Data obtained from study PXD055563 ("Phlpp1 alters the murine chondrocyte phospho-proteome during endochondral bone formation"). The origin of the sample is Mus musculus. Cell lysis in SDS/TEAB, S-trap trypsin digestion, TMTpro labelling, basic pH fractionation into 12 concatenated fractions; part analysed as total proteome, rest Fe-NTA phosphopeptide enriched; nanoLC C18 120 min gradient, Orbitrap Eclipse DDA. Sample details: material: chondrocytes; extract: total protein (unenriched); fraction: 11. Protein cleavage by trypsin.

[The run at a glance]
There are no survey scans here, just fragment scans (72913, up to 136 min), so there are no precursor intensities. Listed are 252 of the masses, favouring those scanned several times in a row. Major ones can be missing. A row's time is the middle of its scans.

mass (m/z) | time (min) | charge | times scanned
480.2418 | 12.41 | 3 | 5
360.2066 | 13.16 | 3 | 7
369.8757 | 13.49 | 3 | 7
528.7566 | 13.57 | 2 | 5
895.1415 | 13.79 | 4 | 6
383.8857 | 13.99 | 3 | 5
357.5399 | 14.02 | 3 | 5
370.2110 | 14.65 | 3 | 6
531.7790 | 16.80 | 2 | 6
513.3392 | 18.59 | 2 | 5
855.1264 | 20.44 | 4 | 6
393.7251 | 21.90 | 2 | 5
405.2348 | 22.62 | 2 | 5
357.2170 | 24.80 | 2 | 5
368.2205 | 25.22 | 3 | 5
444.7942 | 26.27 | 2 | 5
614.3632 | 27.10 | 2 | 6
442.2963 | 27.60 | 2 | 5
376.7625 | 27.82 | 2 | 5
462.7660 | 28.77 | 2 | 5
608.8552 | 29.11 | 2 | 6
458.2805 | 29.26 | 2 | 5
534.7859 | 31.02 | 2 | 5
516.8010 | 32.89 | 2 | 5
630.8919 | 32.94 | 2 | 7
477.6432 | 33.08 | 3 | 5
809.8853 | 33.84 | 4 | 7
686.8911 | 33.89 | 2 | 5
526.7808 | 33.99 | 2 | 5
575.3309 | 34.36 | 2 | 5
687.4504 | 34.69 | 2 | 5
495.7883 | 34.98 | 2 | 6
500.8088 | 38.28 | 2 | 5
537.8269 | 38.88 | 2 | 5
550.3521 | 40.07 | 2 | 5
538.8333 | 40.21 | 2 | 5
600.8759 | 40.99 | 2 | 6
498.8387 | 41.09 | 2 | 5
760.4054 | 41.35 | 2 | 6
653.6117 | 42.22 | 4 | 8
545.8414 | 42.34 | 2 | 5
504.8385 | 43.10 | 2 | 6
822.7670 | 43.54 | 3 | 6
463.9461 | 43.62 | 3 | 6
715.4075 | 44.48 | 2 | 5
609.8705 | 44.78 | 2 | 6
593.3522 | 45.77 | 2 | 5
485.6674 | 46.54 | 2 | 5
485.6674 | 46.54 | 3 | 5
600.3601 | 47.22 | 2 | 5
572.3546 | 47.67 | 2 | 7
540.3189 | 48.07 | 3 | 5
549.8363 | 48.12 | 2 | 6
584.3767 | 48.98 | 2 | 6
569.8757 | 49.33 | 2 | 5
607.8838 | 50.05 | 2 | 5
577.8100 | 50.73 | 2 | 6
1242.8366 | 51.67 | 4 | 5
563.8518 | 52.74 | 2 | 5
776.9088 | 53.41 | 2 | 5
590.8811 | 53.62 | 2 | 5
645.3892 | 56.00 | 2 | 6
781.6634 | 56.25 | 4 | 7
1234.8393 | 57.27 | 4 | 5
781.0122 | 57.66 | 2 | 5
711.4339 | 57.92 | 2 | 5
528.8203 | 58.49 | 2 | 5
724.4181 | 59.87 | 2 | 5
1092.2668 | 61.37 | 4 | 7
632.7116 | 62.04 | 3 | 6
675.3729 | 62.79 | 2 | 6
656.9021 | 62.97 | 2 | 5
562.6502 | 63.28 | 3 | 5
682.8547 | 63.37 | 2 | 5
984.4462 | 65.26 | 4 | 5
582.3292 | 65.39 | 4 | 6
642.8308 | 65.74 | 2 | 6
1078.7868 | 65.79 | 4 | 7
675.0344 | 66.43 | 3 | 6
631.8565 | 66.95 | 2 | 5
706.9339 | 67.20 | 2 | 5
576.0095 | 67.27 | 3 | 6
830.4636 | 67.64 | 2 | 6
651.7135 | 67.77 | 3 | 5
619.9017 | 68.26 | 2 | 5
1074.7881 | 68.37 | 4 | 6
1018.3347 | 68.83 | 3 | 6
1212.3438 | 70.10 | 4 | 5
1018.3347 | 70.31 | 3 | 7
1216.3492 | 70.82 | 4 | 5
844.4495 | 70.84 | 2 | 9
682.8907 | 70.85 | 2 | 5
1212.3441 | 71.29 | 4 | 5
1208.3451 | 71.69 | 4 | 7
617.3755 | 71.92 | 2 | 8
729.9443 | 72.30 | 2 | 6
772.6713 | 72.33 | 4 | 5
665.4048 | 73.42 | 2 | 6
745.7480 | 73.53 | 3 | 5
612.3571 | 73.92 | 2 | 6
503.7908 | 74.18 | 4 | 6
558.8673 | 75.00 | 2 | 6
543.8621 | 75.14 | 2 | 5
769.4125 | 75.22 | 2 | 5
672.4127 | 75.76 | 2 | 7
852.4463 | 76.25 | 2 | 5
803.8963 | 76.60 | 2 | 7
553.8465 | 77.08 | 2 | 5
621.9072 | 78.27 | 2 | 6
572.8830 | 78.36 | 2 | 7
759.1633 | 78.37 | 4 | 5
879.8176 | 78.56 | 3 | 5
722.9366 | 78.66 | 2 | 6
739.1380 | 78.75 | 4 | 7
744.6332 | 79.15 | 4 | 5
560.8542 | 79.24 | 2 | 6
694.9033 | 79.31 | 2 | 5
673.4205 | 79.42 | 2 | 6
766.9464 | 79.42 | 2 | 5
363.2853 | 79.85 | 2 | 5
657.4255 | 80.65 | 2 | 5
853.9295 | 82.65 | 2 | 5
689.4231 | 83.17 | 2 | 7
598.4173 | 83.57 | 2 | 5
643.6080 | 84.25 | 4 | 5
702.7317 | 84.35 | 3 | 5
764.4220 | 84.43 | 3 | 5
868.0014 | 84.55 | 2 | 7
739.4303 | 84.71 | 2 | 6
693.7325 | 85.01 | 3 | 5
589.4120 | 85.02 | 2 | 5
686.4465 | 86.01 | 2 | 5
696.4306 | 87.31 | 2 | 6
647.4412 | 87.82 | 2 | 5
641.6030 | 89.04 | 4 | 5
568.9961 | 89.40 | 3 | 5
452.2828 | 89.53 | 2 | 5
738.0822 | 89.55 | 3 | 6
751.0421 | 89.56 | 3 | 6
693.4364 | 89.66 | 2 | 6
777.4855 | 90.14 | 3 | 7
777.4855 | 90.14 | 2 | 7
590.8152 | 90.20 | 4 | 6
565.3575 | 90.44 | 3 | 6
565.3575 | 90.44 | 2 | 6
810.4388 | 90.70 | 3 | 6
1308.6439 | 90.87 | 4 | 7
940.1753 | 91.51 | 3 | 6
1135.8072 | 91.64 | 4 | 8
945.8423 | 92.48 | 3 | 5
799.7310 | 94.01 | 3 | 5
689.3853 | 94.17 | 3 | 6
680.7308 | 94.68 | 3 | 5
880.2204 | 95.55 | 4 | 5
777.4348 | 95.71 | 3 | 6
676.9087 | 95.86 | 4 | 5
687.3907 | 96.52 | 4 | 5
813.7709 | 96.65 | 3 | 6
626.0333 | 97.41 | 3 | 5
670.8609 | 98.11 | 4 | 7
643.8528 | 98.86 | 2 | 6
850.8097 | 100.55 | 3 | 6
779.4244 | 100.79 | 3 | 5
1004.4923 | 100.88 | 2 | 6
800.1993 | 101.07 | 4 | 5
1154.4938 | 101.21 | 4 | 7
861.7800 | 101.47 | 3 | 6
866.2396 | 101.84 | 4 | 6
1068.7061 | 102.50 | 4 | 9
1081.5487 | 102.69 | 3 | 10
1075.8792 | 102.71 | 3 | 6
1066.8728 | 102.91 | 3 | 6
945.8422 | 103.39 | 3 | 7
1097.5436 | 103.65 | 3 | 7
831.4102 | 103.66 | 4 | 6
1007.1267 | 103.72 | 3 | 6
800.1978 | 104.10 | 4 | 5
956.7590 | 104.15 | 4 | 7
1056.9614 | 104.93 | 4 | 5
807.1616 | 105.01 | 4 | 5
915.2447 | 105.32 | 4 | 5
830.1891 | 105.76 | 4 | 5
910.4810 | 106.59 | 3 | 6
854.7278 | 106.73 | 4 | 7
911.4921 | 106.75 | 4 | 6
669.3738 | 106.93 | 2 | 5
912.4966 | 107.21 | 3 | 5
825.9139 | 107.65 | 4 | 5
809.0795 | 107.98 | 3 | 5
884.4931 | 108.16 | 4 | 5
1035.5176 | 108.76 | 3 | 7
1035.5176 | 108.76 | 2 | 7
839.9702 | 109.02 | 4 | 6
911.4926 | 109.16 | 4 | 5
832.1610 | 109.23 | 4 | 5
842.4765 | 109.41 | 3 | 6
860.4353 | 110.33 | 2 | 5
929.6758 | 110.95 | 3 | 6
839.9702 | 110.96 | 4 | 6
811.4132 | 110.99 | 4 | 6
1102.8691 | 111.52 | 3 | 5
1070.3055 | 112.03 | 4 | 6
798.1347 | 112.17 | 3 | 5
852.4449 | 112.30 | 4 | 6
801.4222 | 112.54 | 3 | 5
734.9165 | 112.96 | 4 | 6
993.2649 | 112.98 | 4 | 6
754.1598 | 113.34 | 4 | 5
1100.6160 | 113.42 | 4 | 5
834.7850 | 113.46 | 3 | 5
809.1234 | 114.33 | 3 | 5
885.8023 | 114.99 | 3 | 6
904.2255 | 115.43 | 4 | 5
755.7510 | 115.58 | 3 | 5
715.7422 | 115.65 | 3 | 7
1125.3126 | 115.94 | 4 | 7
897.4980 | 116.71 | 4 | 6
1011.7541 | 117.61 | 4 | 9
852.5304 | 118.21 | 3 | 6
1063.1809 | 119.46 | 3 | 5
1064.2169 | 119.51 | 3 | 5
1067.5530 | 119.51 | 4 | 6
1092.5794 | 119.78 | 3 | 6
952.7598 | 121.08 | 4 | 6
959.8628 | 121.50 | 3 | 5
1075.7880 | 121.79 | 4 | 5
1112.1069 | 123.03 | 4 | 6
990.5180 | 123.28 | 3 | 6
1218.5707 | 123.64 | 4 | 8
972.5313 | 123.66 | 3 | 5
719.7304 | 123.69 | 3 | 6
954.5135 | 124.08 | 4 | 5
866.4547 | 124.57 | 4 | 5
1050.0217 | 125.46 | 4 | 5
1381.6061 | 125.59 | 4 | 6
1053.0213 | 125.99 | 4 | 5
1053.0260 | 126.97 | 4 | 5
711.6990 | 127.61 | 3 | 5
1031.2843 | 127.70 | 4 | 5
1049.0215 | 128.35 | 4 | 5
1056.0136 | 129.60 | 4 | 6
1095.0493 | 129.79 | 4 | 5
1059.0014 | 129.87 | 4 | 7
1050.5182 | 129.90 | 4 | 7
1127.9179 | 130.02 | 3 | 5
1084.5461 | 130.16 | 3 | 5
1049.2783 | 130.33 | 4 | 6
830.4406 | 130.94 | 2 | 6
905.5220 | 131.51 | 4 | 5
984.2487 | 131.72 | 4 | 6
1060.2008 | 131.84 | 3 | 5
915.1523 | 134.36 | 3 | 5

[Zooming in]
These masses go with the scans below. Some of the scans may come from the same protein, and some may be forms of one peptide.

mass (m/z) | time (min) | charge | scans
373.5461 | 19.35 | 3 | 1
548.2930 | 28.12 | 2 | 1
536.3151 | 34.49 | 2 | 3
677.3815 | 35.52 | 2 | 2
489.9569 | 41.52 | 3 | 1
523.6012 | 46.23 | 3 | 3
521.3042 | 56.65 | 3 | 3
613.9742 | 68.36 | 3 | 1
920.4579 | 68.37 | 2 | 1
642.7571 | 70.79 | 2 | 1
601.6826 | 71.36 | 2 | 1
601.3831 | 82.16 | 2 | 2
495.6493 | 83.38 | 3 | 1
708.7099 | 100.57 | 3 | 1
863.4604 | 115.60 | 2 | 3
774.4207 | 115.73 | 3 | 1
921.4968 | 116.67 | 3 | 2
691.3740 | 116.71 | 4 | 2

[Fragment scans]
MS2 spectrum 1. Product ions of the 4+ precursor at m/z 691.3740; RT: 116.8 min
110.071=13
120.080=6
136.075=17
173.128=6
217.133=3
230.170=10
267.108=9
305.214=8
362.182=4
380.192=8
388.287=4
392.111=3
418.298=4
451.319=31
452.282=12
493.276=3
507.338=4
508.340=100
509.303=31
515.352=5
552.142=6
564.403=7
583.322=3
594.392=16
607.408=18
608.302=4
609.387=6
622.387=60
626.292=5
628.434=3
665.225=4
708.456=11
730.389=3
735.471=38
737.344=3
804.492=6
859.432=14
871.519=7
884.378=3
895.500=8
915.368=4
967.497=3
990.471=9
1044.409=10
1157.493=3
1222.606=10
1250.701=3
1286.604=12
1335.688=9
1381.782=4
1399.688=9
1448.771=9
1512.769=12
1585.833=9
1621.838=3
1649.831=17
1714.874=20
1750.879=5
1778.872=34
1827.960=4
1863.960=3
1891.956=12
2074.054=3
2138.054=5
Suggested sequence: [TMTpro]-FGIIC[Carbamidomethyl]M[Oxidation]EDLIHEIYTVGK[TMTpro], probability 0.99
From: Large ribosomal subunit protein uL30 (Rpl7, P14148)
Labelled peaks:
110.071=13 Imm-H
120.080=6 Imm-F
136.075=17 Imm-Y
173.128=6 ?
217.133=3 ?
230.170=10 ?
267.108=9 internal HE
305.214=8 tag ion
362.182=4 internal IHE-H2O
380.192=8 internal IHE
388.287=4 ?
392.111=3 internal M[Oxidation]ED
418.298=4 ?
451.319=31 y1
452.282=12 b1
493.276=3 internal LIHE
507.338=4 ?
508.340=100 y2
509.303=31 b2
515.352=5 ?
552.142=6 internal C[Carbamidomethyl]M[Oxidation]ED
564.403=7 ?
583.322=3 ?
594.392=16 a3
607.408=18 y3
608.302=4 ?
609.387=6 ?
622.387=60 b3
626.292=5 ?
628.434=3 ?
665.225=4 ?
708.456=11 y4
730.389=3 ?
735.471=38 b4
737.344=3 ?
804.492=6 ?
859.432=14 ?
871.519=7 y5
884.378=3 ?
895.500=8 b5
915.368=4 ?
967.497=3 ?
990.471=9 ?
1044.409=10 ?
1157.493=3 ?
1222.606=10 b8-CH4SO
1250.701=3 y8
1286.604=12 b8
1335.688=9 b9-CH4SO
1381.782=4 ?
1399.688=9 b9
1448.771=9 b10-CH4SO
1512.769=12 b10
1585.833=9 b11-CH4SO
1621.838=3 a11
1649.831=17 b11
1714.874=20 b12-CH4SO
1750.879=5 a12
1778.872=34 b12
1827.960=4 b13-CH4SO
1863.960=3 a13
1891.956=12 b13
2074.054=3 ?
2138.054=5 b15-H2O

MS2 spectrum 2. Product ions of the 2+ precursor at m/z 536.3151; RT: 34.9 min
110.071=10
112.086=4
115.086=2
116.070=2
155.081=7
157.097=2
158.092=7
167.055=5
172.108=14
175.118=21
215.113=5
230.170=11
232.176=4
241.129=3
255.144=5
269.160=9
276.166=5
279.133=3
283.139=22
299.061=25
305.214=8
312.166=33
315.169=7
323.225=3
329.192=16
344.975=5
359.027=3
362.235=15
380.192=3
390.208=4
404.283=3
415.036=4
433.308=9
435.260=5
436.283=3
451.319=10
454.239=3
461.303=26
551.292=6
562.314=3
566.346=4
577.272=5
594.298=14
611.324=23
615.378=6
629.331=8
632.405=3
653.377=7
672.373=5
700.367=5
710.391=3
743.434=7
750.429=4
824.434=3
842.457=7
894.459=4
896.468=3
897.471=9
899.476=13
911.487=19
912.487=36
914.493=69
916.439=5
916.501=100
Suggested sequence: [TMTpro]-GVPGQPGR, probability 0.98
From: Collagen alpha-2(IX) chain (Col9a2, Q07643)
Labelled peaks:
110.071=10 ?
112.086=4 Imm-R-NH3
115.086=2 ?
116.070=2 ?
155.081=7 ?
157.097=2 ?
158.092=7 y1-NH3
167.055=5 ?
172.108=14 ?
175.118=21 y1
215.113=5 y2-NH3
230.170=11 ?
232.176=4 ?
241.129=3 ?
255.144=5 ?
269.160=9 ?
276.166=5 ?
279.133=3 ?
283.139=22 internal PGQ
299.061=25 ?
305.214=8 tag ion
312.166=33 y3-NH3
315.169=7 ?
323.225=3 ?
329.192=16 y3
344.975=5 ?
359.027=3 ?
362.235=15 b1
380.192=3 internal PGQP
390.208=4 ?
404.283=3 ?
415.036=4 ?
433.308=9 a2
435.260=5 ?
436.283=3 ?
451.319=10 ?
454.239=3 ?
461.303=26 b2
551.292=6 ?
562.314=3 ?
566.346=4 ?
577.272=5 ?
594.298=14 y6-NH3
611.324=23 y6
615.378=6 b4
629.331=8 ?
632.405=3 ?
653.377=7 ?
672.373=5 ?
700.367=5 ?
710.391=3 y7
743.434=7 b5
750.429=4 ?
824.434=3 ?
842.457=7 ?
894.459=4 ?
896.468=3 ?
897.471=9 ?
899.476=13 ?
911.487=19 ?
912.487=36 ?
914.493=69 ?
916.439=5 ?
916.501=100 ?

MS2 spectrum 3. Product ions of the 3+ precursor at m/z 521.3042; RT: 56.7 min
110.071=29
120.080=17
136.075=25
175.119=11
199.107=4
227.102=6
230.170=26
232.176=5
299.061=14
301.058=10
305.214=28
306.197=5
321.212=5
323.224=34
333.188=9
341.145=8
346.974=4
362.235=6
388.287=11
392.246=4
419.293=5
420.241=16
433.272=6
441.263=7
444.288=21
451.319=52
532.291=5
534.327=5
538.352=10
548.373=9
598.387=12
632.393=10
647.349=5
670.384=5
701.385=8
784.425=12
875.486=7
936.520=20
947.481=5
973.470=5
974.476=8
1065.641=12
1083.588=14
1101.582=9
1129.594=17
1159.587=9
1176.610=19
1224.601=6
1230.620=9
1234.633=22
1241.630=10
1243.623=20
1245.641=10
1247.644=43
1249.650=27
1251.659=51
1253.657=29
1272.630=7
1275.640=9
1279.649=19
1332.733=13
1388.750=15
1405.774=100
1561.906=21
Suggested sequence: [TMTpro]-RPENYFK[TMTpro], probability 0.99
From: RAD50-interacting protein 1 (Rint1, Q8BZ36)
Labelled peaks:
110.071=29 ?
120.080=17 Imm-F
136.075=25 Imm-Y
175.119=11 ?
199.107=4 ?
227.102=6 ?
230.170=26 ?
232.176=5 ?
299.061=14 ?
301.058=10 ?
305.214=28 tag ion
306.197=5 ?
321.212=5 ?
323.224=34 ?
333.188=9 ?
341.145=8 ?
346.974=4 ?
362.235=6 ?
388.287=11 ?
392.246=4 ?
419.293=5 ?
420.241=16 ?
433.272=6 ?
441.263=7 ?
444.288=21 ?
451.319=52 y1
532.291=5 ?
534.327=5 ?
538.352=10 ?
548.373=9 ?
598.387=12 y2
632.393=10 ?
647.349=5 ?
670.384=5 b3-NH3
701.385=8 ?
784.425=12 b4-NH3
875.486=7 y4
936.520=20 ?
947.481=5 b5-NH3
973.470=5 ?
974.476=8 ?
1065.641=12 ?
1083.588=14 y6-H2O
1101.582=9 y6
1129.594=17 ?
1159.587=9 ?
1176.610=19 ?
1224.601=6 ?
1230.620=9 ?
1234.633=22 ?
1241.630=10 ?
1243.623=20 ?
1245.641=10 ?
1247.644=43 ?
1249.650=27 ?
1251.659=51 ?
1253.657=29 ?
1272.630=7 ?
1275.640=9 ?
1279.649=19 ?
1332.733=13 ?
1388.750=15 ?
1405.774=100 ?
1561.906=21 parent

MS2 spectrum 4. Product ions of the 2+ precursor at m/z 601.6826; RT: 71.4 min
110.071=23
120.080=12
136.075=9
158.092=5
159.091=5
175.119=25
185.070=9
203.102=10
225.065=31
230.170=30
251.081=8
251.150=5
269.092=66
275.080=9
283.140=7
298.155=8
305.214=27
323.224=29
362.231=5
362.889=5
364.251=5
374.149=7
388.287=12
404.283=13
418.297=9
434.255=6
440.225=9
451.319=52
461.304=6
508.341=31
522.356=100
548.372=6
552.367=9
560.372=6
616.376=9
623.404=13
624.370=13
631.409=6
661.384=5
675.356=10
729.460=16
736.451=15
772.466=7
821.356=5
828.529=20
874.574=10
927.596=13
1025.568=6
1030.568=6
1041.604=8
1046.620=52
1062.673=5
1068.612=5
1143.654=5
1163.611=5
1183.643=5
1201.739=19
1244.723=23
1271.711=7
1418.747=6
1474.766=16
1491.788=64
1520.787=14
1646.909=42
Suggested sequence: unidentified

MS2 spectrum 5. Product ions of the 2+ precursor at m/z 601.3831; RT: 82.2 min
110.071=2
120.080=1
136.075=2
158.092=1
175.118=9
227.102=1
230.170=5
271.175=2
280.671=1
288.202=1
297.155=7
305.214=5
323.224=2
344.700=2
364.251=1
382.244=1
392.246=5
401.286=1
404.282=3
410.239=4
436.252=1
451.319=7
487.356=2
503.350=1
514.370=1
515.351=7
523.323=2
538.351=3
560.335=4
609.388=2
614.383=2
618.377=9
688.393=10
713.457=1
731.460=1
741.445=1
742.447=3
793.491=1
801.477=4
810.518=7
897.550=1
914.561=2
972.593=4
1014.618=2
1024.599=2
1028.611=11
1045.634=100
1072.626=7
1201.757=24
Suggested sequence: [TMTpro]-SPAQILIR, probability 0.70; [TMTpro]-SPAQILLR, probability 0.30
These differ only by I and L, which have the same mass.
From: Aldo-keto reductase family 1 member A1 (Akr1a1, Q9JII6) (or a close relative)
Labelled peaks (best match):
110.071=2 ?
120.080=1 ?
136.075=2 ?
158.092=1 y1-NH3
175.118=9 y1
227.102=1 ?
230.170=5 ?
271.175=2 y2-NH3
280.671=1 ?
288.202=1 y2
297.155=7 ?
305.214=5 tag ion
323.224=2 ?
344.700=2 ?
364.251=1 a1
382.244=1 ?
392.246=5 b1
401.286=1 y3
404.282=3 ?
410.239=4 ?
436.252=1 ?
451.319=7 ?
487.356=2 ?
503.350=1 ?
514.370=1 y4
515.351=7 ?
523.323=2 ?
538.351=3 ?
560.335=4 b3
609.388=2 ?
614.383=2 ?
618.377=9 ?
688.393=10 b4
713.457=1 ?
731.460=1 ?
741.445=1 ?
742.447=3 ?
793.491=1 y7-NH3
801.477=4 b5
810.518=7 y7
897.550=1 ?
914.561=2 b6
972.593=4 ?
1014.618=2 ?
1024.599=2 ?
1028.611=11 ?
1045.634=100 ?
1072.626=7 ?
1201.757=24 parent

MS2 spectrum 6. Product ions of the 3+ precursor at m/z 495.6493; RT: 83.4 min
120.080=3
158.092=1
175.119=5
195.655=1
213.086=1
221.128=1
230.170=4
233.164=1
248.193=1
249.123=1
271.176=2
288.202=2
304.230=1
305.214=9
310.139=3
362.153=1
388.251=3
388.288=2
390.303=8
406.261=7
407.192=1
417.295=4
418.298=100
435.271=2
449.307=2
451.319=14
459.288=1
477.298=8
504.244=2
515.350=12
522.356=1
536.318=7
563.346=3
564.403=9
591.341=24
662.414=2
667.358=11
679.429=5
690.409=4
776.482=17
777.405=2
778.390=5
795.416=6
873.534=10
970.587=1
Suggested sequence: [TMTpro]-LPPPPDIK[TMTpro], probability 0.99
From: RNA-binding protein FXR1 (Fxr1, Q61584)
Labelled peaks:
120.080=3 ?
158.092=1 ?
175.119=5 ?
195.655=1 ?
213.086=1 internal PD
221.128=1 ?
230.170=4 ?
233.164=1 ?
248.193=1 ?
249.123=1 ?
271.176=2 ?
288.202=2 ?
304.230=1 ?
305.214=9 tag ion
310.139=3 internal PPD
362.153=1 ?
388.251=3 ?
388.288=2 ?
390.303=8 a1
406.261=7 ?
407.192=1 internal PPPD
417.295=4 ?
418.298=100 b1
435.271=2 ?
449.307=2 ?
451.319=14 y1
459.288=1 ?
477.298=8 ?
504.244=2 internal PPPPD
515.350=12 b2
522.356=1 ?
536.318=7 ?
563.346=3 ?
564.403=9 y2
591.341=24 ?
662.414=2 ?
667.358=11 ?
679.429=5 y3
690.409=4 ?
776.482=17 y4
777.405=2 ?
778.390=5 ?
795.416=6 ?
873.534=10 y5
970.587=1 y6

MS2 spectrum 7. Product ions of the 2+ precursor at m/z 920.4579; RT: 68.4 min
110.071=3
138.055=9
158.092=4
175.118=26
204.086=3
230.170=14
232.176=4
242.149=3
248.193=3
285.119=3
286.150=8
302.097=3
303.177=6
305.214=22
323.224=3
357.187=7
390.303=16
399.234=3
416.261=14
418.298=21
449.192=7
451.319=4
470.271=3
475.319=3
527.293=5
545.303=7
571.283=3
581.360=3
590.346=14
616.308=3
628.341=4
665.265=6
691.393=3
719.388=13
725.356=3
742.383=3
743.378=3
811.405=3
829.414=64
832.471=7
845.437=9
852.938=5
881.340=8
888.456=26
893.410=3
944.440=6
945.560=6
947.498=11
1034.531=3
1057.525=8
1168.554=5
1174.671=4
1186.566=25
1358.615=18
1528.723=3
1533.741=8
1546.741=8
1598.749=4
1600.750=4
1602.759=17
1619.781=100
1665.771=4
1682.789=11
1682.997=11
Suggested sequence: [TMTpro]-IGDELDSNM[Oxidation]ELQR, probability 0.99
From: Apoptosis regulator BAX (Bax, Q07813)
Labelled peaks:
110.071=3 ?
138.055=9 ?
158.092=4 y1-NH3
175.118=26 y1
204.086=3 ?
230.170=14 ?
232.176=4 ?
242.149=3 ?
248.193=3 ?
285.119=3 ?
286.150=8 y2-NH3
302.097=3 internal GDE
303.177=6 y2
305.214=22 tag ion
323.224=3 ?
357.187=7 ?
390.303=16 a1
399.234=3 y3-NH3
416.261=14 y3
418.298=21 b1
449.192=7 ?
451.319=4 ?
470.271=3 ?
475.319=3 b2
527.293=5 y4-H2O
545.303=7 y4
571.283=3 ?
581.360=3 ?
590.346=14 b3
616.308=3 ?
628.341=4 y5-CH4SO
665.265=6 ?
691.393=3 a4
719.388=13 b4
725.356=3 ?
742.383=3 y6-CH4SO
743.378=3 ?
811.405=3 ?
829.414=64 y7-CH4SO
832.471=7 b5
845.437=9 ?
852.938=5 ?
881.340=8 ?
888.456=26 parent-CH4SO++
893.410=3 y7
944.440=6 y8-CH4SO
945.560=6 ?
947.498=11 b6
1034.531=3 b7
1057.525=8 y9-CH4SO
1168.554=5 ?
1174.671=4 ?
1186.566=25 y10-CH4SO
1358.615=18 y12-CH4SO
1528.723=3 ?
1533.741=8 ?
1546.741=8 ?
1598.749=4 ?
1600.750=4 ?
1602.759=17 ?
1619.781=100 ?
1665.771=4 ?
1682.789=11 ?
1682.997=11 ?

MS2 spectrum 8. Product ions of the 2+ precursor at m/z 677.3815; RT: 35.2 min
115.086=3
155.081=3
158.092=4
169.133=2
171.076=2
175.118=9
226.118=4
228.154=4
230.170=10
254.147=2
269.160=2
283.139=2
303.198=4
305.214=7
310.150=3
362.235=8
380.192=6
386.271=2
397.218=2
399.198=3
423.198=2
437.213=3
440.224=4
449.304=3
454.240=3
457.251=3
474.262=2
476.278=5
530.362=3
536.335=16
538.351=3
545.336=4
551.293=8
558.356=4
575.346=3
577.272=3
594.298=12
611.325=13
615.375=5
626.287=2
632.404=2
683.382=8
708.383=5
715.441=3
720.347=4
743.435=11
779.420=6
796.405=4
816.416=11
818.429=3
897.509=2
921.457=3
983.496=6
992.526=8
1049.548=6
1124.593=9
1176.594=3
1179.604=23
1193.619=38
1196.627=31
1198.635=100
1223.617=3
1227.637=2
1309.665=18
Suggested sequence: [TMTpro]-GPVGQPGPQGR, probability 0.99
From: Collagen alpha-2(IX) chain (Col9a2, Q07643)
Labelled peaks:
115.086=3 ?
155.081=3 ?
158.092=4 y1-NH3
169.133=2 ?
171.076=2 ?
175.118=9 y1
226.118=4 ?
228.154=4 ?
230.170=10 ?
254.147=2 ?
269.160=2 ?
283.139=2 ?
303.198=4 ?
305.214=7 tag ion
310.150=3 ?
362.235=8 b1
380.192=6 ?
386.271=2 ?
397.218=2 ?
399.198=3 ?
423.198=2 ?
437.213=3 ?
440.224=4 y4-NH3
449.304=3 ?
454.240=3 ?
457.251=3 y4
474.262=2 ?
476.278=5 ?
530.362=3 a3
536.335=16 ?
538.351=3 ?
545.336=4 ?
551.293=8 ?
558.356=4 b3
575.346=3 ?
577.272=3 ?
594.298=12 y6-NH3
611.325=13 y6
615.375=5 b4
626.287=2 ?
632.404=2 ?
683.382=8 ?
708.383=5 ?
715.441=3 a5
720.347=4 ?
743.435=11 b5
779.420=6 ?
796.405=4 y8
816.416=11 ?
818.429=3 ?
897.509=2 b7
921.457=3 ?
983.496=6 ?
992.526=8 y10
1049.548=6 ?
1124.593=9 ?
1176.594=3 ?
1179.604=23 ?
1193.619=38 ?
1196.627=31 ?
1198.635=100 ?
1223.617=3 ?
1227.637=2 ?
1309.665=18 ?

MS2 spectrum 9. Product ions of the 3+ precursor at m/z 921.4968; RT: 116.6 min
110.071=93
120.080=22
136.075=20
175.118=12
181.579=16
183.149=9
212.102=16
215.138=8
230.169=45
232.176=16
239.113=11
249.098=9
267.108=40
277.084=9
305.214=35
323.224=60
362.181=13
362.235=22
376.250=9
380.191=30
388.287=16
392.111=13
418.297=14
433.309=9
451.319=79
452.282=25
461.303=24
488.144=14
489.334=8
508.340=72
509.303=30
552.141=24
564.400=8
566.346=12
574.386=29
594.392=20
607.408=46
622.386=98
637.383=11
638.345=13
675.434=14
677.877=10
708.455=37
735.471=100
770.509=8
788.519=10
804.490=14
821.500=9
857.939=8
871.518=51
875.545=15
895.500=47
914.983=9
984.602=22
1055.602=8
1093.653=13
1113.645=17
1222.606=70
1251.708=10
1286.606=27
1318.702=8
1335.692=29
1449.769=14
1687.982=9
Same neutral mass as scan 1, at another charge and at about the same time. Recurring here: scan 1's b4, b5, b8, y1, y2, y3, y4 and y5.
Suggested sequence: [TMTpro]-FGIIC[Carbamidomethyl]M[Oxidation]EDLIHEIYTVGK[TMTpro], probability 0.99
From: Large ribosomal subunit protein uL30 (Rpl7, P14148)
Labelled peaks:
110.071=93 Imm-H
120.080=22 Imm-F
136.075=20 Imm-Y
175.118=12 ?
181.579=16 ?
183.149=9 ?
212.102=16 ?
215.138=8 ?
230.169=45 ?
232.176=16 ?
239.113=11 internal HE-CO
249.098=9 internal HE-H2O
267.108=40 internal HE
277.084=9 internal M[Oxidation]E
305.214=35 tag ion
323.224=60 ?
362.181=13 internal IHE-H2O
362.235=22 ?
376.250=9 ?
380.191=30 internal IHE
388.287=16 ?
392.111=13 internal M[Oxidation]ED
418.297=14 ?
433.309=9 y1-H2O
451.319=79 y1
452.282=25 b1
461.303=24 ?
488.144=14 ?
489.334=8 ?
508.340=72 y2
509.303=30 b2
552.141=24 internal C[Carbamidomethyl]M[Oxidation]ED
564.400=8 ?
566.346=12 ?
574.386=29 ?
594.392=20 a3
607.408=46 y3
622.386=98 b3
637.383=11 ?
638.345=13 ?
675.434=14 ?
677.877=10 ?
708.455=37 y4
735.471=100 b4
770.509=8 ?
788.519=10 ?
804.490=14 ?
821.500=9 ?
857.939=8 ?
871.518=51 y5
875.545=15 ?
895.500=47 b5
914.983=9 ?
984.602=22 y6
1055.602=8 ?
1093.653=13 ?
1113.645=17 y7
1222.606=70 b8-CH4SO
1251.708=10 ?
1286.606=27 b8
1318.702=8 ?
1335.692=29 b9-CH4SO
1449.769=14 ?
1687.982=9 ?

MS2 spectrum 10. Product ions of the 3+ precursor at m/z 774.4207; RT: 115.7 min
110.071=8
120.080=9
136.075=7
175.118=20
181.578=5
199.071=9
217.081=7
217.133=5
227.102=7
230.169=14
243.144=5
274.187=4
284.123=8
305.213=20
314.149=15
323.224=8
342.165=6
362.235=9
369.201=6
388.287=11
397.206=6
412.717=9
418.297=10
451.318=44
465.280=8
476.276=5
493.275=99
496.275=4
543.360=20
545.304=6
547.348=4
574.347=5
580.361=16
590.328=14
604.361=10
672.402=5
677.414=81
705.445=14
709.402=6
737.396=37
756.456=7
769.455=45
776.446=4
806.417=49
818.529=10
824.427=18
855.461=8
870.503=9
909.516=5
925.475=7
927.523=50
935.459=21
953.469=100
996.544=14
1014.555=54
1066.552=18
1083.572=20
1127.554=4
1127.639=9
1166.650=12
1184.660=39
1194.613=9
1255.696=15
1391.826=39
Suggested sequence: [TMTpro]-GMPFSELAGLSGTPEGLVVR, probability 0.99
From: Superkiller complex protein 2 (Skic2, Q6NZR5)
Labelled peaks:
110.071=8 ?
120.080=9 Imm-F
136.075=7 ?
175.118=20 y1
181.578=5 ?
199.071=9 internal SE-H2O
217.081=7 internal SE
217.133=5 ?
227.102=7 internal PE
230.169=14 ?
243.144=5 ?
274.187=4 y2
284.123=8 internal PEG
305.213=20 tag ion
314.149=15 ?
323.224=8 ?
342.165=6 ?
362.235=9 b1
369.201=6 ?
388.287=11 ?
397.206=6 internal PEGL
412.717=9 ?
418.297=10 ?
451.318=44 ?
465.280=8 a2
476.276=5 ?
493.275=99 b2
496.275=4 internal PEGLV
543.360=20 y5
545.304=6 ?
547.348=4 ?
574.347=5 ?
580.361=16 ?
590.328=14 b3
604.361=10 ?
672.402=5 y6
677.414=81 ?
705.445=14 ?
709.402=6 a4
737.396=37 b4
756.456=7 ?
769.455=45 y7
776.446=4 ?
806.417=49 b5-H2O
818.529=10 ?
824.427=18 b5
855.461=8 ?
870.503=9 y8
909.516=5 y9-H2O
925.475=7 a6
927.523=50 y9
935.459=21 b6-H2O
953.469=100 b6
996.544=14 y10-H2O
1014.555=54 y10
1066.552=18 b7
1083.572=20 ?
1127.554=4 ?
1127.639=9 y11
1166.650=12 y12-H2O
1184.660=39 y12
1194.613=9 b9
1255.696=15 y13
1391.826=39 ?

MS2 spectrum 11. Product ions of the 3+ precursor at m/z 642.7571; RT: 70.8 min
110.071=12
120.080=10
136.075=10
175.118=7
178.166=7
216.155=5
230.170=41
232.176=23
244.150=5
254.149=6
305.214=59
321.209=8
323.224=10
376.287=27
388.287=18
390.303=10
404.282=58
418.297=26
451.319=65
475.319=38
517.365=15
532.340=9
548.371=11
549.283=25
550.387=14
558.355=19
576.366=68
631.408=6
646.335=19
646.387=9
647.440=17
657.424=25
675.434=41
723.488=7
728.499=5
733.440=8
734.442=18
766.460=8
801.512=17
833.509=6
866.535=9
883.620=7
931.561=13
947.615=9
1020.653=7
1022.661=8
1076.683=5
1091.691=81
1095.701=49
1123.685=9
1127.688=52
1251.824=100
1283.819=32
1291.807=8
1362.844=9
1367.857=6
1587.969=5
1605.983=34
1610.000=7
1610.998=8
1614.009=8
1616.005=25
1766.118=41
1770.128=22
Suggested sequence: [TMTpro]-VATVPGTLK[TMTpro]K[TMTpro], probability 0.99
From: Large ribosomal subunit protein uL30 (Rpl7, P14148)
Labelled peaks:
110.071=12 ?
120.080=10 ?
136.075=10 ?
175.118=7 ?
178.166=7 ?
216.155=5 ?
230.170=41 ?
232.176=23 ?
244.150=5 ?
254.149=6 internal VPG
305.214=59 tag ion
321.209=8 ?
323.224=10 ?
376.287=27 a1
388.287=18 ?
390.303=10 ?
404.282=58 b1
418.297=26 ?
451.319=65 y1
475.319=38 b2
517.365=15 ?
532.340=9 ?
548.371=11 a3
549.283=25 ?
550.387=14 ?
558.355=19 b3-H2O
576.366=68 b3
631.408=6 ?
646.335=19 ?
646.387=9 ?
647.440=17 a4
657.424=25 b4-H2O
675.434=41 b4
723.488=7 ?
728.499=5 ?
733.440=8 ?
734.442=18 ?
766.460=8 ?
801.512=17 internal PGTLK[TMTpro]
833.509=6 ?
866.535=9 ?
883.620=7 y2
931.561=13 ?
947.615=9 ?
1020.653=7 ?
1022.661=8 ?
1076.683=5 ?
1091.691=81 ?
1095.701=49 ?
1123.685=9 ?
1127.688=52 ?
1251.824=100 y6
1283.819=32 ?
1291.807=8 ?
1362.844=9 ?
1367.857=6 ?
1587.969=5 ?
1605.983=34 ?
1610.000=7 ?
1610.998=8 ?
1614.009=8 ?
1616.005=25 ?
1766.118=41 ?
1770.128=22 ?

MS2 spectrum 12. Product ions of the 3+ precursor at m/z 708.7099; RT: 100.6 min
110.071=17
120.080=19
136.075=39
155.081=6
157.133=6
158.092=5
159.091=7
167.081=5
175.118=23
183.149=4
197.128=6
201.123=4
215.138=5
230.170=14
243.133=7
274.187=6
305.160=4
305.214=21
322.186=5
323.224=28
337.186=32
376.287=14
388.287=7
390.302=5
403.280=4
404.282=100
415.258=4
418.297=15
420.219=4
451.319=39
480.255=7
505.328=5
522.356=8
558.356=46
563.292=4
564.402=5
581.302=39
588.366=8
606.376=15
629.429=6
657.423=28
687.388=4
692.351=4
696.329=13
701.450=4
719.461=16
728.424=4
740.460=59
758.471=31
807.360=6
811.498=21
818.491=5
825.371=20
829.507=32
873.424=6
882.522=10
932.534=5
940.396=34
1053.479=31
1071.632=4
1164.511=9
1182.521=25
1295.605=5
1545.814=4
Suggested sequence: [TMTpro]-VPGVTAIELDEDTGTFR, probability 0.99
From: RNA-binding protein FXR1 (Fxr1, Q61584)
Labelled peaks:
110.071=17 ?
120.080=19 Imm-F
136.075=39 ?
155.081=6 internal PG
157.133=6 ?
158.092=5 y1-NH3
159.091=7 ?
167.081=5 ?
175.118=23 y1
183.149=4 ?
197.128=6 ?
201.123=4 internal VT
215.138=5 internal IE-CO
230.170=14 ?
243.133=7 internal IE
274.187=6 ?
305.160=4 y2-NH3
305.214=21 tag ion
322.186=5 y2
323.224=28 ?
337.186=32 ?
376.287=14 a1
388.287=7 ?
390.302=5 ?
403.280=4 ?
404.282=100 b1
415.258=4 ?
418.297=15 ?
420.219=4 ?
451.319=39 ?
480.255=7 y4
505.328=5 ?
522.356=8 ?
558.356=46 b3
563.292=4 y5-H2O
564.402=5 ?
581.302=39 y5
588.366=8 ?
606.376=15 ?
629.429=6 a4
657.423=28 b4
687.388=4 ?
692.351=4 ?
696.329=13 y6
701.450=4 ?
719.461=16 ?
728.424=4 ?
740.460=59 b5-H2O
758.471=31 b5
807.360=6 y7-H2O
811.498=21 b6-H2O
818.491=5 ?
825.371=20 y7
829.507=32 b6
873.424=6 ?
882.522=10 ?
932.534=5 ?
940.396=34 y8
1053.479=31 y9
1071.632=4 b8
1164.511=9 y10-H2O
1182.521=25 y10
1295.605=5 y11
1545.814=4 ?

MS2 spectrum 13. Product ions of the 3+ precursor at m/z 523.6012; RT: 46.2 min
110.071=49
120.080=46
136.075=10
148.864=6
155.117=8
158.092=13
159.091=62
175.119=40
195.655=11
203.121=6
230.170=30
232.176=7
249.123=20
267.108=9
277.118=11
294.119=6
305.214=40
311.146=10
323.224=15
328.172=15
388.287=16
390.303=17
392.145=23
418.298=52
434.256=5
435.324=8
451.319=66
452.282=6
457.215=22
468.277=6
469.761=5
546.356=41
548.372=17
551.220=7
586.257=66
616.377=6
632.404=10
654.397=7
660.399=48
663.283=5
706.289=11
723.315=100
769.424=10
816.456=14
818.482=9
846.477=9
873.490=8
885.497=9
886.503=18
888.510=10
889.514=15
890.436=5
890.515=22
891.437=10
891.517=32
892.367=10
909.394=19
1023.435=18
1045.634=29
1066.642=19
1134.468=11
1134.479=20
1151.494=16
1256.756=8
Suggested sequence: [TMTpro]-IQNWHEEH[Oxidation]R, probability 0.90
From: Radixin (Rdx, P26043)
Labelled peaks:
110.071=49 Imm-H
120.080=46 ?
136.075=10 ?
148.864=6 ?
155.117=8 ?
158.092=13 y1-NH3
159.091=62 Imm-W
175.119=40 y1
195.655=11 ?
203.121=6 ?
230.170=30 ?
232.176=7 ?
249.123=20 ?
267.108=9 internal HE
277.118=11 ?
294.119=6 ?
305.214=40 tag ion
311.146=10 y2-NH3
323.224=15 ?
328.172=15 y2
388.287=16 ?
390.303=17 a1
392.145=23 ?
418.298=52 b1
434.256=5 ?
435.324=8 ?
451.319=66 ?
452.282=6 ?
457.215=22 y3
468.277=6 ?
469.761=5 ?
546.356=41 b2
548.372=17 ?
551.220=7 ?
586.257=66 y4
616.377=6 ?
632.404=10 a3
654.397=7 ?
660.399=48 b3
663.283=5 ?
706.289=11 y5-NH3
723.315=100 y5
769.424=10 ?
816.456=14 ?
818.482=9 a4
846.477=9 b4
873.490=8 ?
885.497=9 ?
886.503=18 ?
888.510=10 ?
889.514=15 ?
890.436=5 ?
890.515=22 ?
891.437=10 ?
891.517=32 ?
892.367=10 y6-NH3
909.394=19 y6
1023.435=18 y7
1045.634=29 ?
1066.642=19 ?
1134.468=11 y8-NH3
1134.479=20 ?
1151.494=16 y8
1256.756=8 ?

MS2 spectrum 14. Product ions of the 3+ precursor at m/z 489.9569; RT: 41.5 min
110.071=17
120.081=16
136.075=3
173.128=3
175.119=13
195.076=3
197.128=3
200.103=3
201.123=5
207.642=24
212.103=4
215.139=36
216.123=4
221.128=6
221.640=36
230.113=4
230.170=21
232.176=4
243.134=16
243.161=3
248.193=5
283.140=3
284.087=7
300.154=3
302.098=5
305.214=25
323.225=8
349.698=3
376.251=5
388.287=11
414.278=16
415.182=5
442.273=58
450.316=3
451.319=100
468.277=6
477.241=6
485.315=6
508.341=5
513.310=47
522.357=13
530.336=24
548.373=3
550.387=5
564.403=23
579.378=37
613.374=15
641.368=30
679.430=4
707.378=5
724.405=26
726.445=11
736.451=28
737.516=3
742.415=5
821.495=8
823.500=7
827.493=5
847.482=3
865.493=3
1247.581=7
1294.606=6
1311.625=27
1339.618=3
Suggested sequence: [TMTpro]-HAQTFGAK[TMTpro], probability 0.99
From: Superkiller complex protein 2 (Skic2, Q6NZR5)
Labelled peaks:
110.071=17 Imm-H
120.081=16 Imm-F
136.075=3 ?
173.128=3 ?
175.119=13 ?
195.076=3 ?
197.128=3 ?
200.103=3 internal AQ
201.123=5 ?
207.642=24 ?
212.103=4 internal QT-H2O
215.139=36 ?
216.123=4 ?
221.128=6 ?
221.640=36 b1++
230.113=4 internal QT
230.170=21 ?
232.176=4 ?
243.134=16 ?
243.161=3 ?
248.193=5 ?
283.140=3 ?
284.087=7 ?
300.154=3 ?
302.098=5 ?
305.214=25 tag ion
323.225=8 ?
349.698=3 ?
376.251=5 ?
388.287=11 ?
414.278=16 a1
415.182=5 ?
442.273=58 b1
450.316=3 ?
451.319=100 y1
468.277=6 ?
477.241=6 ?
485.315=6 a2
508.341=5 ?
513.310=47 b2
522.357=13 y2
530.336=24 ?
548.373=3 ?
550.387=5 ?
564.403=23 ?
579.378=37 y3
613.374=15 a3
641.368=30 b3
679.430=4 ?
707.378=5 ?
724.405=26 b4-H2O
726.445=11 y4
736.451=28 ?
737.516=3 ?
742.415=5 b4
821.495=8 ?
823.500=7 ?
827.493=5 y5
847.482=3 ?
865.493=3 ?
1247.581=7 ?
1294.606=6 ?
1311.625=27 ?
1339.618=3 ?

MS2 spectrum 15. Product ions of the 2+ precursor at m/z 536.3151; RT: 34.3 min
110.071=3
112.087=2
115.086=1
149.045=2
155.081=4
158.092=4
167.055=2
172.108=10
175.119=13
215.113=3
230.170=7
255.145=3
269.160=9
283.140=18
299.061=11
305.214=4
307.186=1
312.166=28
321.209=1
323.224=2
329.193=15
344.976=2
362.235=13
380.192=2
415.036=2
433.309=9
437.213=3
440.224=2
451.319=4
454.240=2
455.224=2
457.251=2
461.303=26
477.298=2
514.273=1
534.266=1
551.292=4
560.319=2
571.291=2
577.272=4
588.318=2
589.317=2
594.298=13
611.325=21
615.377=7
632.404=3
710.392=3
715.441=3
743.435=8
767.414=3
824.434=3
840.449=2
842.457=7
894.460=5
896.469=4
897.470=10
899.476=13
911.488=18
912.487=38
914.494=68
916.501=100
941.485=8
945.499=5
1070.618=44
The same precursor as scan 2. Shared peaks include scan 2's b1, b2, b4, b5, y1, y3, y6 and y7.
Suggested sequence: [TMTpro]-GVPGQPGR, probability 0.99
From: Collagen alpha-2(IX) chain (Col9a2, Q07643)
Labelled peaks:
110.071=3 ?
112.087=2 Imm-R-NH3
115.086=1 ?
149.045=2 ?
155.081=4 ?
158.092=4 y1-NH3
167.055=2 ?
172.108=10 ?
175.119=13 y1
215.113=3 y2-NH3
230.170=7 ?
255.145=3 ?
269.160=9 ?
283.140=18 internal PGQ
299.061=11 ?
305.214=4 tag ion
307.186=1 ?
312.166=28 y3-NH3
321.209=1 ?
323.224=2 ?
329.193=15 y3
344.976=2 ?
362.235=13 b1
380.192=2 internal PGQP
415.036=2 ?
433.309=9 a2
437.213=3 internal PGQPG
440.224=2 y4-NH3
451.319=4 ?
454.240=2 ?
455.224=2 ?
457.251=2 y4
461.303=26 b2
477.298=2 ?
514.273=1 y5
534.266=1 ?
551.292=4 ?
560.319=2 ?
571.291=2 ?
577.272=4 ?
588.318=2 ?
589.317=2 ?
594.298=13 y6-NH3
611.325=21 y6
615.377=7 b4
632.404=3 ?
710.392=3 y7
715.441=3 a5
743.435=8 b5
767.414=3 ?
824.434=3 ?
840.449=2 ?
842.457=7 ?
894.460=5 ?
896.469=4 ?
897.470=10 ?
899.476=13 ?
911.488=18 ?
912.487=38 ?
914.494=68 ?
916.501=100 ?
941.485=8 ?
945.499=5 ?
1070.618=44 ?

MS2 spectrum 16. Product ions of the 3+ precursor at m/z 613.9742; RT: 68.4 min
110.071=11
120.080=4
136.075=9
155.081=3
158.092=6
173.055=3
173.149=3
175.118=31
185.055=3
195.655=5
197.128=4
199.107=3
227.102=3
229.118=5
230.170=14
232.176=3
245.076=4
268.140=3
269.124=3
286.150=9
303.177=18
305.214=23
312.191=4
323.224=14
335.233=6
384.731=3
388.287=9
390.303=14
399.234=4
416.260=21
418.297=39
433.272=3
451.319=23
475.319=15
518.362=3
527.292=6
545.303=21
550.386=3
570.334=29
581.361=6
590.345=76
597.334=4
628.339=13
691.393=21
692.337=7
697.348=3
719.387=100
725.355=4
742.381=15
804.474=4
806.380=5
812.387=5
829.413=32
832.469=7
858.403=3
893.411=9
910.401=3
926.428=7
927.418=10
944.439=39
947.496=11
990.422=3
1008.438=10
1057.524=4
The same neutral mass as scan 7, at another charge and at about the same time. Recurring here: scan 7's b4, b5, b6, y1, y2, y3, y4 and y7.
Suggested sequence: [TMTpro]-IGDELDSNM[Oxidation]ELQR, probability 0.99
From: Apoptosis regulator BAX (Bax, Q07813)
Labelled peaks:
110.071=11 ?
120.080=4 ?
136.075=9 ?
155.081=3 ?
158.092=6 y1-NH3
173.055=3 internal GD
173.149=3 ?
175.118=31 y1
185.055=3 ?
195.655=5 ?
197.128=4 ?
199.107=3 ?
227.102=3 ?
229.118=5 internal LD
230.170=14 ?
232.176=3 ?
245.076=4 internal DE
268.140=3 ?
269.124=3 ?
286.150=9 y2-NH3
303.177=18 y2
305.214=23 tag ion
312.191=4 ?
323.224=14 ?
335.233=6 ?
384.731=3 ?
388.287=9 ?
390.303=14 a1
399.234=4 y3-NH3
416.260=21 y3
418.297=39 b1
433.272=3 ?
451.319=23 ?
475.319=15 b2
518.362=3 ?
527.292=6 y4-H2O
545.303=21 y4
550.386=3 ?
570.334=29 ?
581.361=6 ?
590.345=76 b3
597.334=4 ?
628.339=13 y5-CH4SO
691.393=21 a4
692.337=7 y5
697.348=3 ?
719.387=100 b4
725.355=4 ?
742.381=15 y6-CH4SO
804.474=4 a5
806.380=5 y6
812.387=5 ?
829.413=32 y7-CH4SO
832.469=7 b5
858.403=3 ?
893.411=9 y7
910.401=3 ?
926.428=7 ?
927.418=10 ?
944.439=39 y8-CH4SO
947.496=11 b6
990.422=3 y8-H2O
1008.438=10 y8
1057.524=4 y9-CH4SO

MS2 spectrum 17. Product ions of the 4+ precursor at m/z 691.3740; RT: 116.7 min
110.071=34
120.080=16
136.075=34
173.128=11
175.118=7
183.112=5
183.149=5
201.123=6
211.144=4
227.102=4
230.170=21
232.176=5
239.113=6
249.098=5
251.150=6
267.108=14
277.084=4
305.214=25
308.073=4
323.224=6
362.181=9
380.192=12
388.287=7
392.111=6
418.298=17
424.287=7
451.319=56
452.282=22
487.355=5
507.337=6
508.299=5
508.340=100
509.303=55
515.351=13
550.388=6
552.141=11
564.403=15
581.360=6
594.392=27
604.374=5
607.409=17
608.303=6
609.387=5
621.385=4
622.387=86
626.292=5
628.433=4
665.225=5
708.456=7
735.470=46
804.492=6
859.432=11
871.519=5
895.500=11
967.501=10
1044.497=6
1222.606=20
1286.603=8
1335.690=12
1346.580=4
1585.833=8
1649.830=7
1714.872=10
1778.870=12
The same precursor as scan 1 and at about the same time. Shared peaks include that scan's b8, b11, b12, y1, y2, y3, y4 and y5.
Suggested sequence: [TMTpro]-FGIIC[Carbamidomethyl]M[Oxidation]EDLIHEIYTVGK[TMTpro], probability 0.99
From: Large ribosomal subunit protein uL30 (Rpl7, P14148)
Labelled peaks:
110.071=34 Imm-H
120.080=16 Imm-F
136.075=34 Imm-Y
173.128=11 internal TV-CO
175.118=7 ?
183.112=5 internal TV-H2O
183.149=5 ?
201.123=6 internal TV
211.144=4 ?
227.102=4 ?
230.170=21 ?
232.176=5 ?
239.113=6 internal HE-CO
249.098=5 internal HE-H2O
251.150=6 internal IH
267.108=14 internal HE
277.084=4 internal M[Oxidation]E
305.214=25 tag ion
308.073=4 internal C[Carbamidomethyl]M[Oxidation]
323.224=6 ?
362.181=9 internal IHE-H2O
380.192=12 internal IHE
388.287=7 ?
392.111=6 internal M[Oxidation]ED
418.298=17 ?
424.287=7 a1
451.319=56 y1
452.282=22 b1
487.355=5 ?
507.337=6 ?
508.299=5 ?
508.340=100 y2
509.303=55 b2
515.351=13 ?
550.388=6 ?
552.141=11 internal C[Carbamidomethyl]M[Oxidation]ED
564.403=15 ?
581.360=6 ?
594.392=27 a3
604.374=5 b3-H2O
607.409=17 y3
608.303=6 ?
609.387=5 ?
621.385=4 ?
622.387=86 b3
626.292=5 ?
628.433=4 ?
665.225=5 ?
708.456=7 y4
735.470=46 b4
804.492=6 ?
859.432=11 ?
871.519=5 y5
895.500=11 b5
967.501=10 ?
1044.497=6 ?
1222.606=20 b8-CH4SO
1286.603=8 b8
1335.690=12 b9-CH4SO
1346.580=4 ?
1585.833=8 b11-CH4SO
1649.830=7 b11
1714.872=10 b12-CH4SO
1778.870=12 b12

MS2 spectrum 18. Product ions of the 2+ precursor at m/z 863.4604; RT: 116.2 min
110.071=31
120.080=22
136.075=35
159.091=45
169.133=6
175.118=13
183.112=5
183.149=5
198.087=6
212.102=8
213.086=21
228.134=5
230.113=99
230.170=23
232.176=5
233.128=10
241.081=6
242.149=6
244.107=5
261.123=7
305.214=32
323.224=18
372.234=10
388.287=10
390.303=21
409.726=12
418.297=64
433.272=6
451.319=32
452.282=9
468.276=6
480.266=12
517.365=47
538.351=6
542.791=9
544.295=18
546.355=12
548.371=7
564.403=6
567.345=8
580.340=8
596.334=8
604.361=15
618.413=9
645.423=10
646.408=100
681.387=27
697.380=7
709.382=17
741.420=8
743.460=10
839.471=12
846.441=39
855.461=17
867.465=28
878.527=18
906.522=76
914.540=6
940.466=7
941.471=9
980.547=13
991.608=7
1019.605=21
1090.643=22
Suggested sequence: [TMTpro]-IVEPYIAWGYPN, probability 0.99
From: Large ribosomal subunit protein uL30 (Rpl7, P14148)
Labelled peaks:
110.071=31 ?
120.080=22 ?
136.075=35 Imm-Y
159.091=45 Imm-W
169.133=6 ?
175.118=13 ?
183.112=5 ?
183.149=5 ?
198.087=6 ?
212.102=8 y2-H2O
213.086=21 y2-NH3
228.134=5 ?
230.113=99 y2
230.170=23 ?
232.176=5 ?
233.128=10 internal PY-CO
241.081=6 ?
242.149=6 ?
244.107=5 internal WG
261.123=7 internal PY
305.214=32 tag ion
323.224=18 ?
372.234=10 ?
388.287=10 ?
390.303=21 a1
409.726=12 ?
418.297=64 b1
433.272=6 ?
451.319=32 ?
452.282=9 ?
468.276=6 ?
480.266=12 ?
517.365=47 b2
538.351=6 ?
542.791=9 ?
544.295=18 ?
546.355=12 ?
548.371=7 ?
564.403=6 ?
567.345=8 ?
580.340=8 ?
596.334=8 ?
604.361=15 ?
618.413=9 a3
645.423=10 ?
646.408=100 b3
681.387=27 ?
697.380=7 ?
709.382=17 ?
741.420=8 ?
743.460=10 b4
839.471=12 ?
846.441=39 ?
855.461=17 ?
867.465=28 ?
878.527=18 a5
906.522=76 b5
914.540=6 ?
940.466=7 ?
941.471=9 ?
980.547=13 ?
991.608=7 a6
1019.605=21 b6
1090.643=22 b7

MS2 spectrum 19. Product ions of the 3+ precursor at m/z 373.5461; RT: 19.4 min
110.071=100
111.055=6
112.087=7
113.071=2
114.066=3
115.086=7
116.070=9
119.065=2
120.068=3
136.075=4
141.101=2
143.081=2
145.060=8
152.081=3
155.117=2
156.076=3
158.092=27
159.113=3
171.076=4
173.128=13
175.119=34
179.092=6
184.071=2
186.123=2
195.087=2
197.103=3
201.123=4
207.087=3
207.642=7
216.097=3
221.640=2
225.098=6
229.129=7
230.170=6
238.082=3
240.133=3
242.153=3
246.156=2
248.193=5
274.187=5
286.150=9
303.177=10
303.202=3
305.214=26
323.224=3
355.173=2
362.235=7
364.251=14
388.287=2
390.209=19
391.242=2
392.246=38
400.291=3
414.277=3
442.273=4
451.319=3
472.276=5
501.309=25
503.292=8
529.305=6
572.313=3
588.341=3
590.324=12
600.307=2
Suggested sequence: [TMTpro]-SHSLSGAR, probability 0.99
From: Transmembrane protein 184B (Tmem184b, Q8BG09)
Labelled peaks:
110.071=100 Imm-H
111.055=6 ?
112.087=7 Imm-R-NH3
113.071=2 ?
114.066=3 ?
115.086=7 ?
116.070=9 ?
119.065=2 ?
120.068=3 ?
136.075=4 ?
141.101=2 ?
143.081=2 ?
145.060=8 internal SG
152.081=3 ?
155.117=2 ?
156.076=3 ?
158.092=27 y1-NH3
159.113=3 ?
171.076=4 ?
173.128=13 internal SL-CO
175.119=34 y1
179.092=6 ?
184.071=2 ?
186.123=2 ?
195.087=2 ?
197.103=3 internal HS-CO
201.123=4 internal SL
207.087=3 internal HS-H2O
207.642=7 ?
216.097=3 internal SGA
221.640=2 ?
225.098=6 internal HS
229.129=7 y2-NH3
230.170=6 ?
238.082=3 ?
240.133=3 ?
242.153=3 ?
246.156=2 y2
248.193=5 ?
274.187=5 ?
286.150=9 y3-NH3
303.177=10 y3
303.202=3 ?
305.214=26 tag ion
323.224=3 ?
355.173=2 ?
362.235=7 ?
364.251=14 a1
388.287=2 ?
390.209=19 y4
391.242=2 ?
392.246=38 b1
400.291=3 ?
414.277=3 ?
442.273=4 ?
451.319=3 ?
472.276=5 ?
501.309=25 a2
503.292=8 y5
529.305=6 b2
572.313=3 y6-H2O
588.341=3 a3
590.324=12 y6
600.307=2 ?

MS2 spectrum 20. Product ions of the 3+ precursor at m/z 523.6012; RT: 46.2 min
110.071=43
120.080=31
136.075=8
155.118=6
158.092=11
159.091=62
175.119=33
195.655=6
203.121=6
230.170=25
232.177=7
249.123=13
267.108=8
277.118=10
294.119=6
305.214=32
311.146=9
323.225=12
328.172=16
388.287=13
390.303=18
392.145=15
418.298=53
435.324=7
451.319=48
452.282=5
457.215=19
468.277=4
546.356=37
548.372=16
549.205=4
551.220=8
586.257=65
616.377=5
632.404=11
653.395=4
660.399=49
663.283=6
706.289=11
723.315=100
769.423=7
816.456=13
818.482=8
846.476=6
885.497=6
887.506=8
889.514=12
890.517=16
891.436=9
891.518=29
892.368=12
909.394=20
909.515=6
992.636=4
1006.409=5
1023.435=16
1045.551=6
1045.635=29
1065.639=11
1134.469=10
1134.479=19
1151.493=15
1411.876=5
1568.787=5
The same precursor as scan 13 and at about the same time. Shared peaks include scan 13's y1, y2, y3, y4, y5, y6, y7 and y8.
Suggested sequence: [TMTpro]-IQNWHEEH[Oxidation]R, probability 0.90
From: Radixin (Rdx, P26043)
Labelled peaks:
110.071=43 Imm-H
120.080=31 ?
136.075=8 ?
155.118=6 ?
158.092=11 y1-NH3
159.091=62 Imm-W
175.119=33 y1
195.655=6 ?
203.121=6 ?
230.170=25 ?
232.177=7 ?
249.123=13 ?
267.108=8 internal HE
277.118=10 ?
294.119=6 ?
305.214=32 tag ion
311.146=9 y2-NH3
323.225=12 ?
328.172=16 y2
388.287=13 ?
390.303=18 a1
392.145=15 ?
418.298=53 b1
435.324=7 ?
451.319=48 ?
452.282=5 ?
457.215=19 y3
468.277=4 ?
546.356=37 b2
548.372=16 ?
549.205=4 internal HEEH[Oxidation]
551.220=8 ?
586.257=65 y4
616.377=5 ?
632.404=11 a3
653.395=4 ?
660.399=49 b3
663.283=6 ?
706.289=11 y5-NH3
723.315=100 y5
769.423=7 ?
816.456=13 ?
818.482=8 a4
846.476=6 b4
885.497=6 ?
887.506=8 ?
889.514=12 ?
890.517=16 ?
891.436=9 ?
891.518=29 ?
892.368=12 y6-NH3
909.394=20 y6
909.515=6 ?
992.636=4 ?
1006.409=5 y7-NH3
1023.435=16 y7
1045.551=6 ?
1045.635=29 ?
1065.639=11 ?
1134.469=10 y8-NH3
1134.479=19 ?
1151.493=15 y8
1411.876=5 ?
1568.787=5 parent

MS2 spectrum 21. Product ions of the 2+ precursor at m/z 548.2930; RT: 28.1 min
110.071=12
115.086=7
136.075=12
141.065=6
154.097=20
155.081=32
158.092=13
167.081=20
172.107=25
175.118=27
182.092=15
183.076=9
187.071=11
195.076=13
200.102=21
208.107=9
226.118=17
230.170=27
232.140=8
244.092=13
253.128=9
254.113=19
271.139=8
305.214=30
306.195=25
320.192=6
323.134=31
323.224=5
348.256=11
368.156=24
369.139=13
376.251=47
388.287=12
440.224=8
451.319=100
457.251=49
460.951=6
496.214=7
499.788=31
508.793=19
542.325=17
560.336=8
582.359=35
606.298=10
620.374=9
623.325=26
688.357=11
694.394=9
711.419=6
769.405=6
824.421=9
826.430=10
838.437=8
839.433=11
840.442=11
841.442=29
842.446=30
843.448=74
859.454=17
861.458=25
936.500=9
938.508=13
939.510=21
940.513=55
Suggested sequence: QAADQMK[TMTpro], probability 0.95
From: Radixin (Rdx, P26043)
Labelled peaks:
110.071=12 ?
115.086=7 ?
136.075=12 ?
141.065=6 ?
154.097=20 ?
155.081=32 ?
158.092=13 ?
167.081=20 ?
172.107=25 a2
175.118=27 ?
182.092=15 b2-H2O
183.076=9 b2-NH3
187.071=11 ?
195.076=13 ?
200.102=21 b2
208.107=9 ?
226.118=17 ?
230.170=27 ?
232.140=8 ?
244.092=13 ?
253.128=9 b3-H2O
254.113=19 b3-NH3
271.139=8 b3
305.214=30 tag ion
306.195=25 ?
320.192=6 ?
323.134=31 ?
323.224=5 ?
348.256=11 ?
368.156=24 b4-H2O
369.139=13 b4-NH3
376.251=47 ?
388.287=12 ?
440.224=8 y5-NH3++
451.319=100 y1
457.251=49 ?
460.951=6 ?
496.214=7 b5-H2O
499.788=31 ?
508.793=19 ?
542.325=17 ?
560.336=8 ?
582.359=35 y2
606.298=10 ?
620.374=9 ?
623.325=26 ?
688.357=11 ?
694.394=9 ?
711.419=6 ?
769.405=6 ?
824.421=9 ?
826.430=10 ?
838.437=8 ?
839.433=11 ?
840.442=11 ?
841.442=29 ?
842.446=30 ?
843.448=74 ?
859.454=17 ?
861.458=25 ?
936.500=9 ?
938.508=13 ?
939.510=21 ?
940.513=55 ?

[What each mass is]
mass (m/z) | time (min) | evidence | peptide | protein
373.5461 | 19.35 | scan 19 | [TMTpro]-SHSLSGAR | Tmem184b
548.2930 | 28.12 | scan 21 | QAADQMK[TMTpro] | Rdx
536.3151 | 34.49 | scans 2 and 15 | [TMTpro]-GVPGQPGR | Col9a2
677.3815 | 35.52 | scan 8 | [TMTpro]-GPVGQPGPQGR | Col9a2
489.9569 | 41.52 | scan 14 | [TMTpro]-HAQTFGAK[TMTpro] | Skic2
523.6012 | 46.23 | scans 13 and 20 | [TMTpro]-IQNWHEEH[Oxidation]R | Rdx
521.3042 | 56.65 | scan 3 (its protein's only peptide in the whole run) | [TMTpro]-RPENYFK[TMTpro] | Rint1 (rests on one peptide)
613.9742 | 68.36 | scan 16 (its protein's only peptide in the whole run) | [TMTpro]-IGDELDSNM[Oxidation]ELQR | Bax (rests on one peptide)
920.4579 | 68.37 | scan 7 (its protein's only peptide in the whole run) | [TMTpro]-IGDELDSNM[Oxidation]ELQR | Bax (rests on one peptide)
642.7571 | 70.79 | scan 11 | [TMTpro]-VATVPGTLK[TMTpro]K[TMTpro] | Rpl7
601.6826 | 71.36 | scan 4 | unknown | -
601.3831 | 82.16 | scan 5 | [TMTpro]-SPAQILIR (I or L uncertain) | Akr1a1 (or a close relative)
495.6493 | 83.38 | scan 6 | [TMTpro]-LPPPPDIK[TMTpro] | Fxr1
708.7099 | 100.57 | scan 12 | [TMTpro]-VPGVTAIELDEDTGTFR | Fxr1
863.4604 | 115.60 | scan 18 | [TMTpro]-IVEPYIAWGYPN | Rpl7
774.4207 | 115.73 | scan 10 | [TMTpro]-GMPFSELAGLSGTPEGLVVR | Skic2
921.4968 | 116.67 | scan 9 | [TMTpro]-FGIIC[Carbamidomethyl]M[Oxidation]EDLIHEIYTVGK[TMTpro] | Rpl7
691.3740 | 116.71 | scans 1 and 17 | [TMTpro]-FGIIC[Carbamidomethyl]M[Oxidation]EDLIHEIYTVGK[TMTpro] | Rpl7

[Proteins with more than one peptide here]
- Scans 1, 9, 11, 17 and 18: 3 peptides of Large ribosomal subunit protein uL30 (Rpl7, P14148). These scans cover residues 11-20, 157-168 and 204-221 of its 270 residues.
- Scans 2, 8 and 15: 2 peptides of Collagen alpha-2(IX) chain (Col9a2, Q07643). These scans cover residues 393-403 and 504-511 of its 688 residues.
- Scans 6 and 12: 2 peptides of RNA-binding protein FXR1 (Fxr1, Q61584). These scans cover residues 49-56 and 247-263 of its 677 residues.
- Scans 10 and 14: 2 peptides of Superkiller complex protein 2 (Skic2, Q6NZR5). These scans cover residues 529-536 and 1177-1196 of its 1244 residues.
- Scans 13, 20 and 21: 2 peptides of Radixin (Rdx, P26043). These scans cover residues 172-180 and 406-412 of its 583 residues.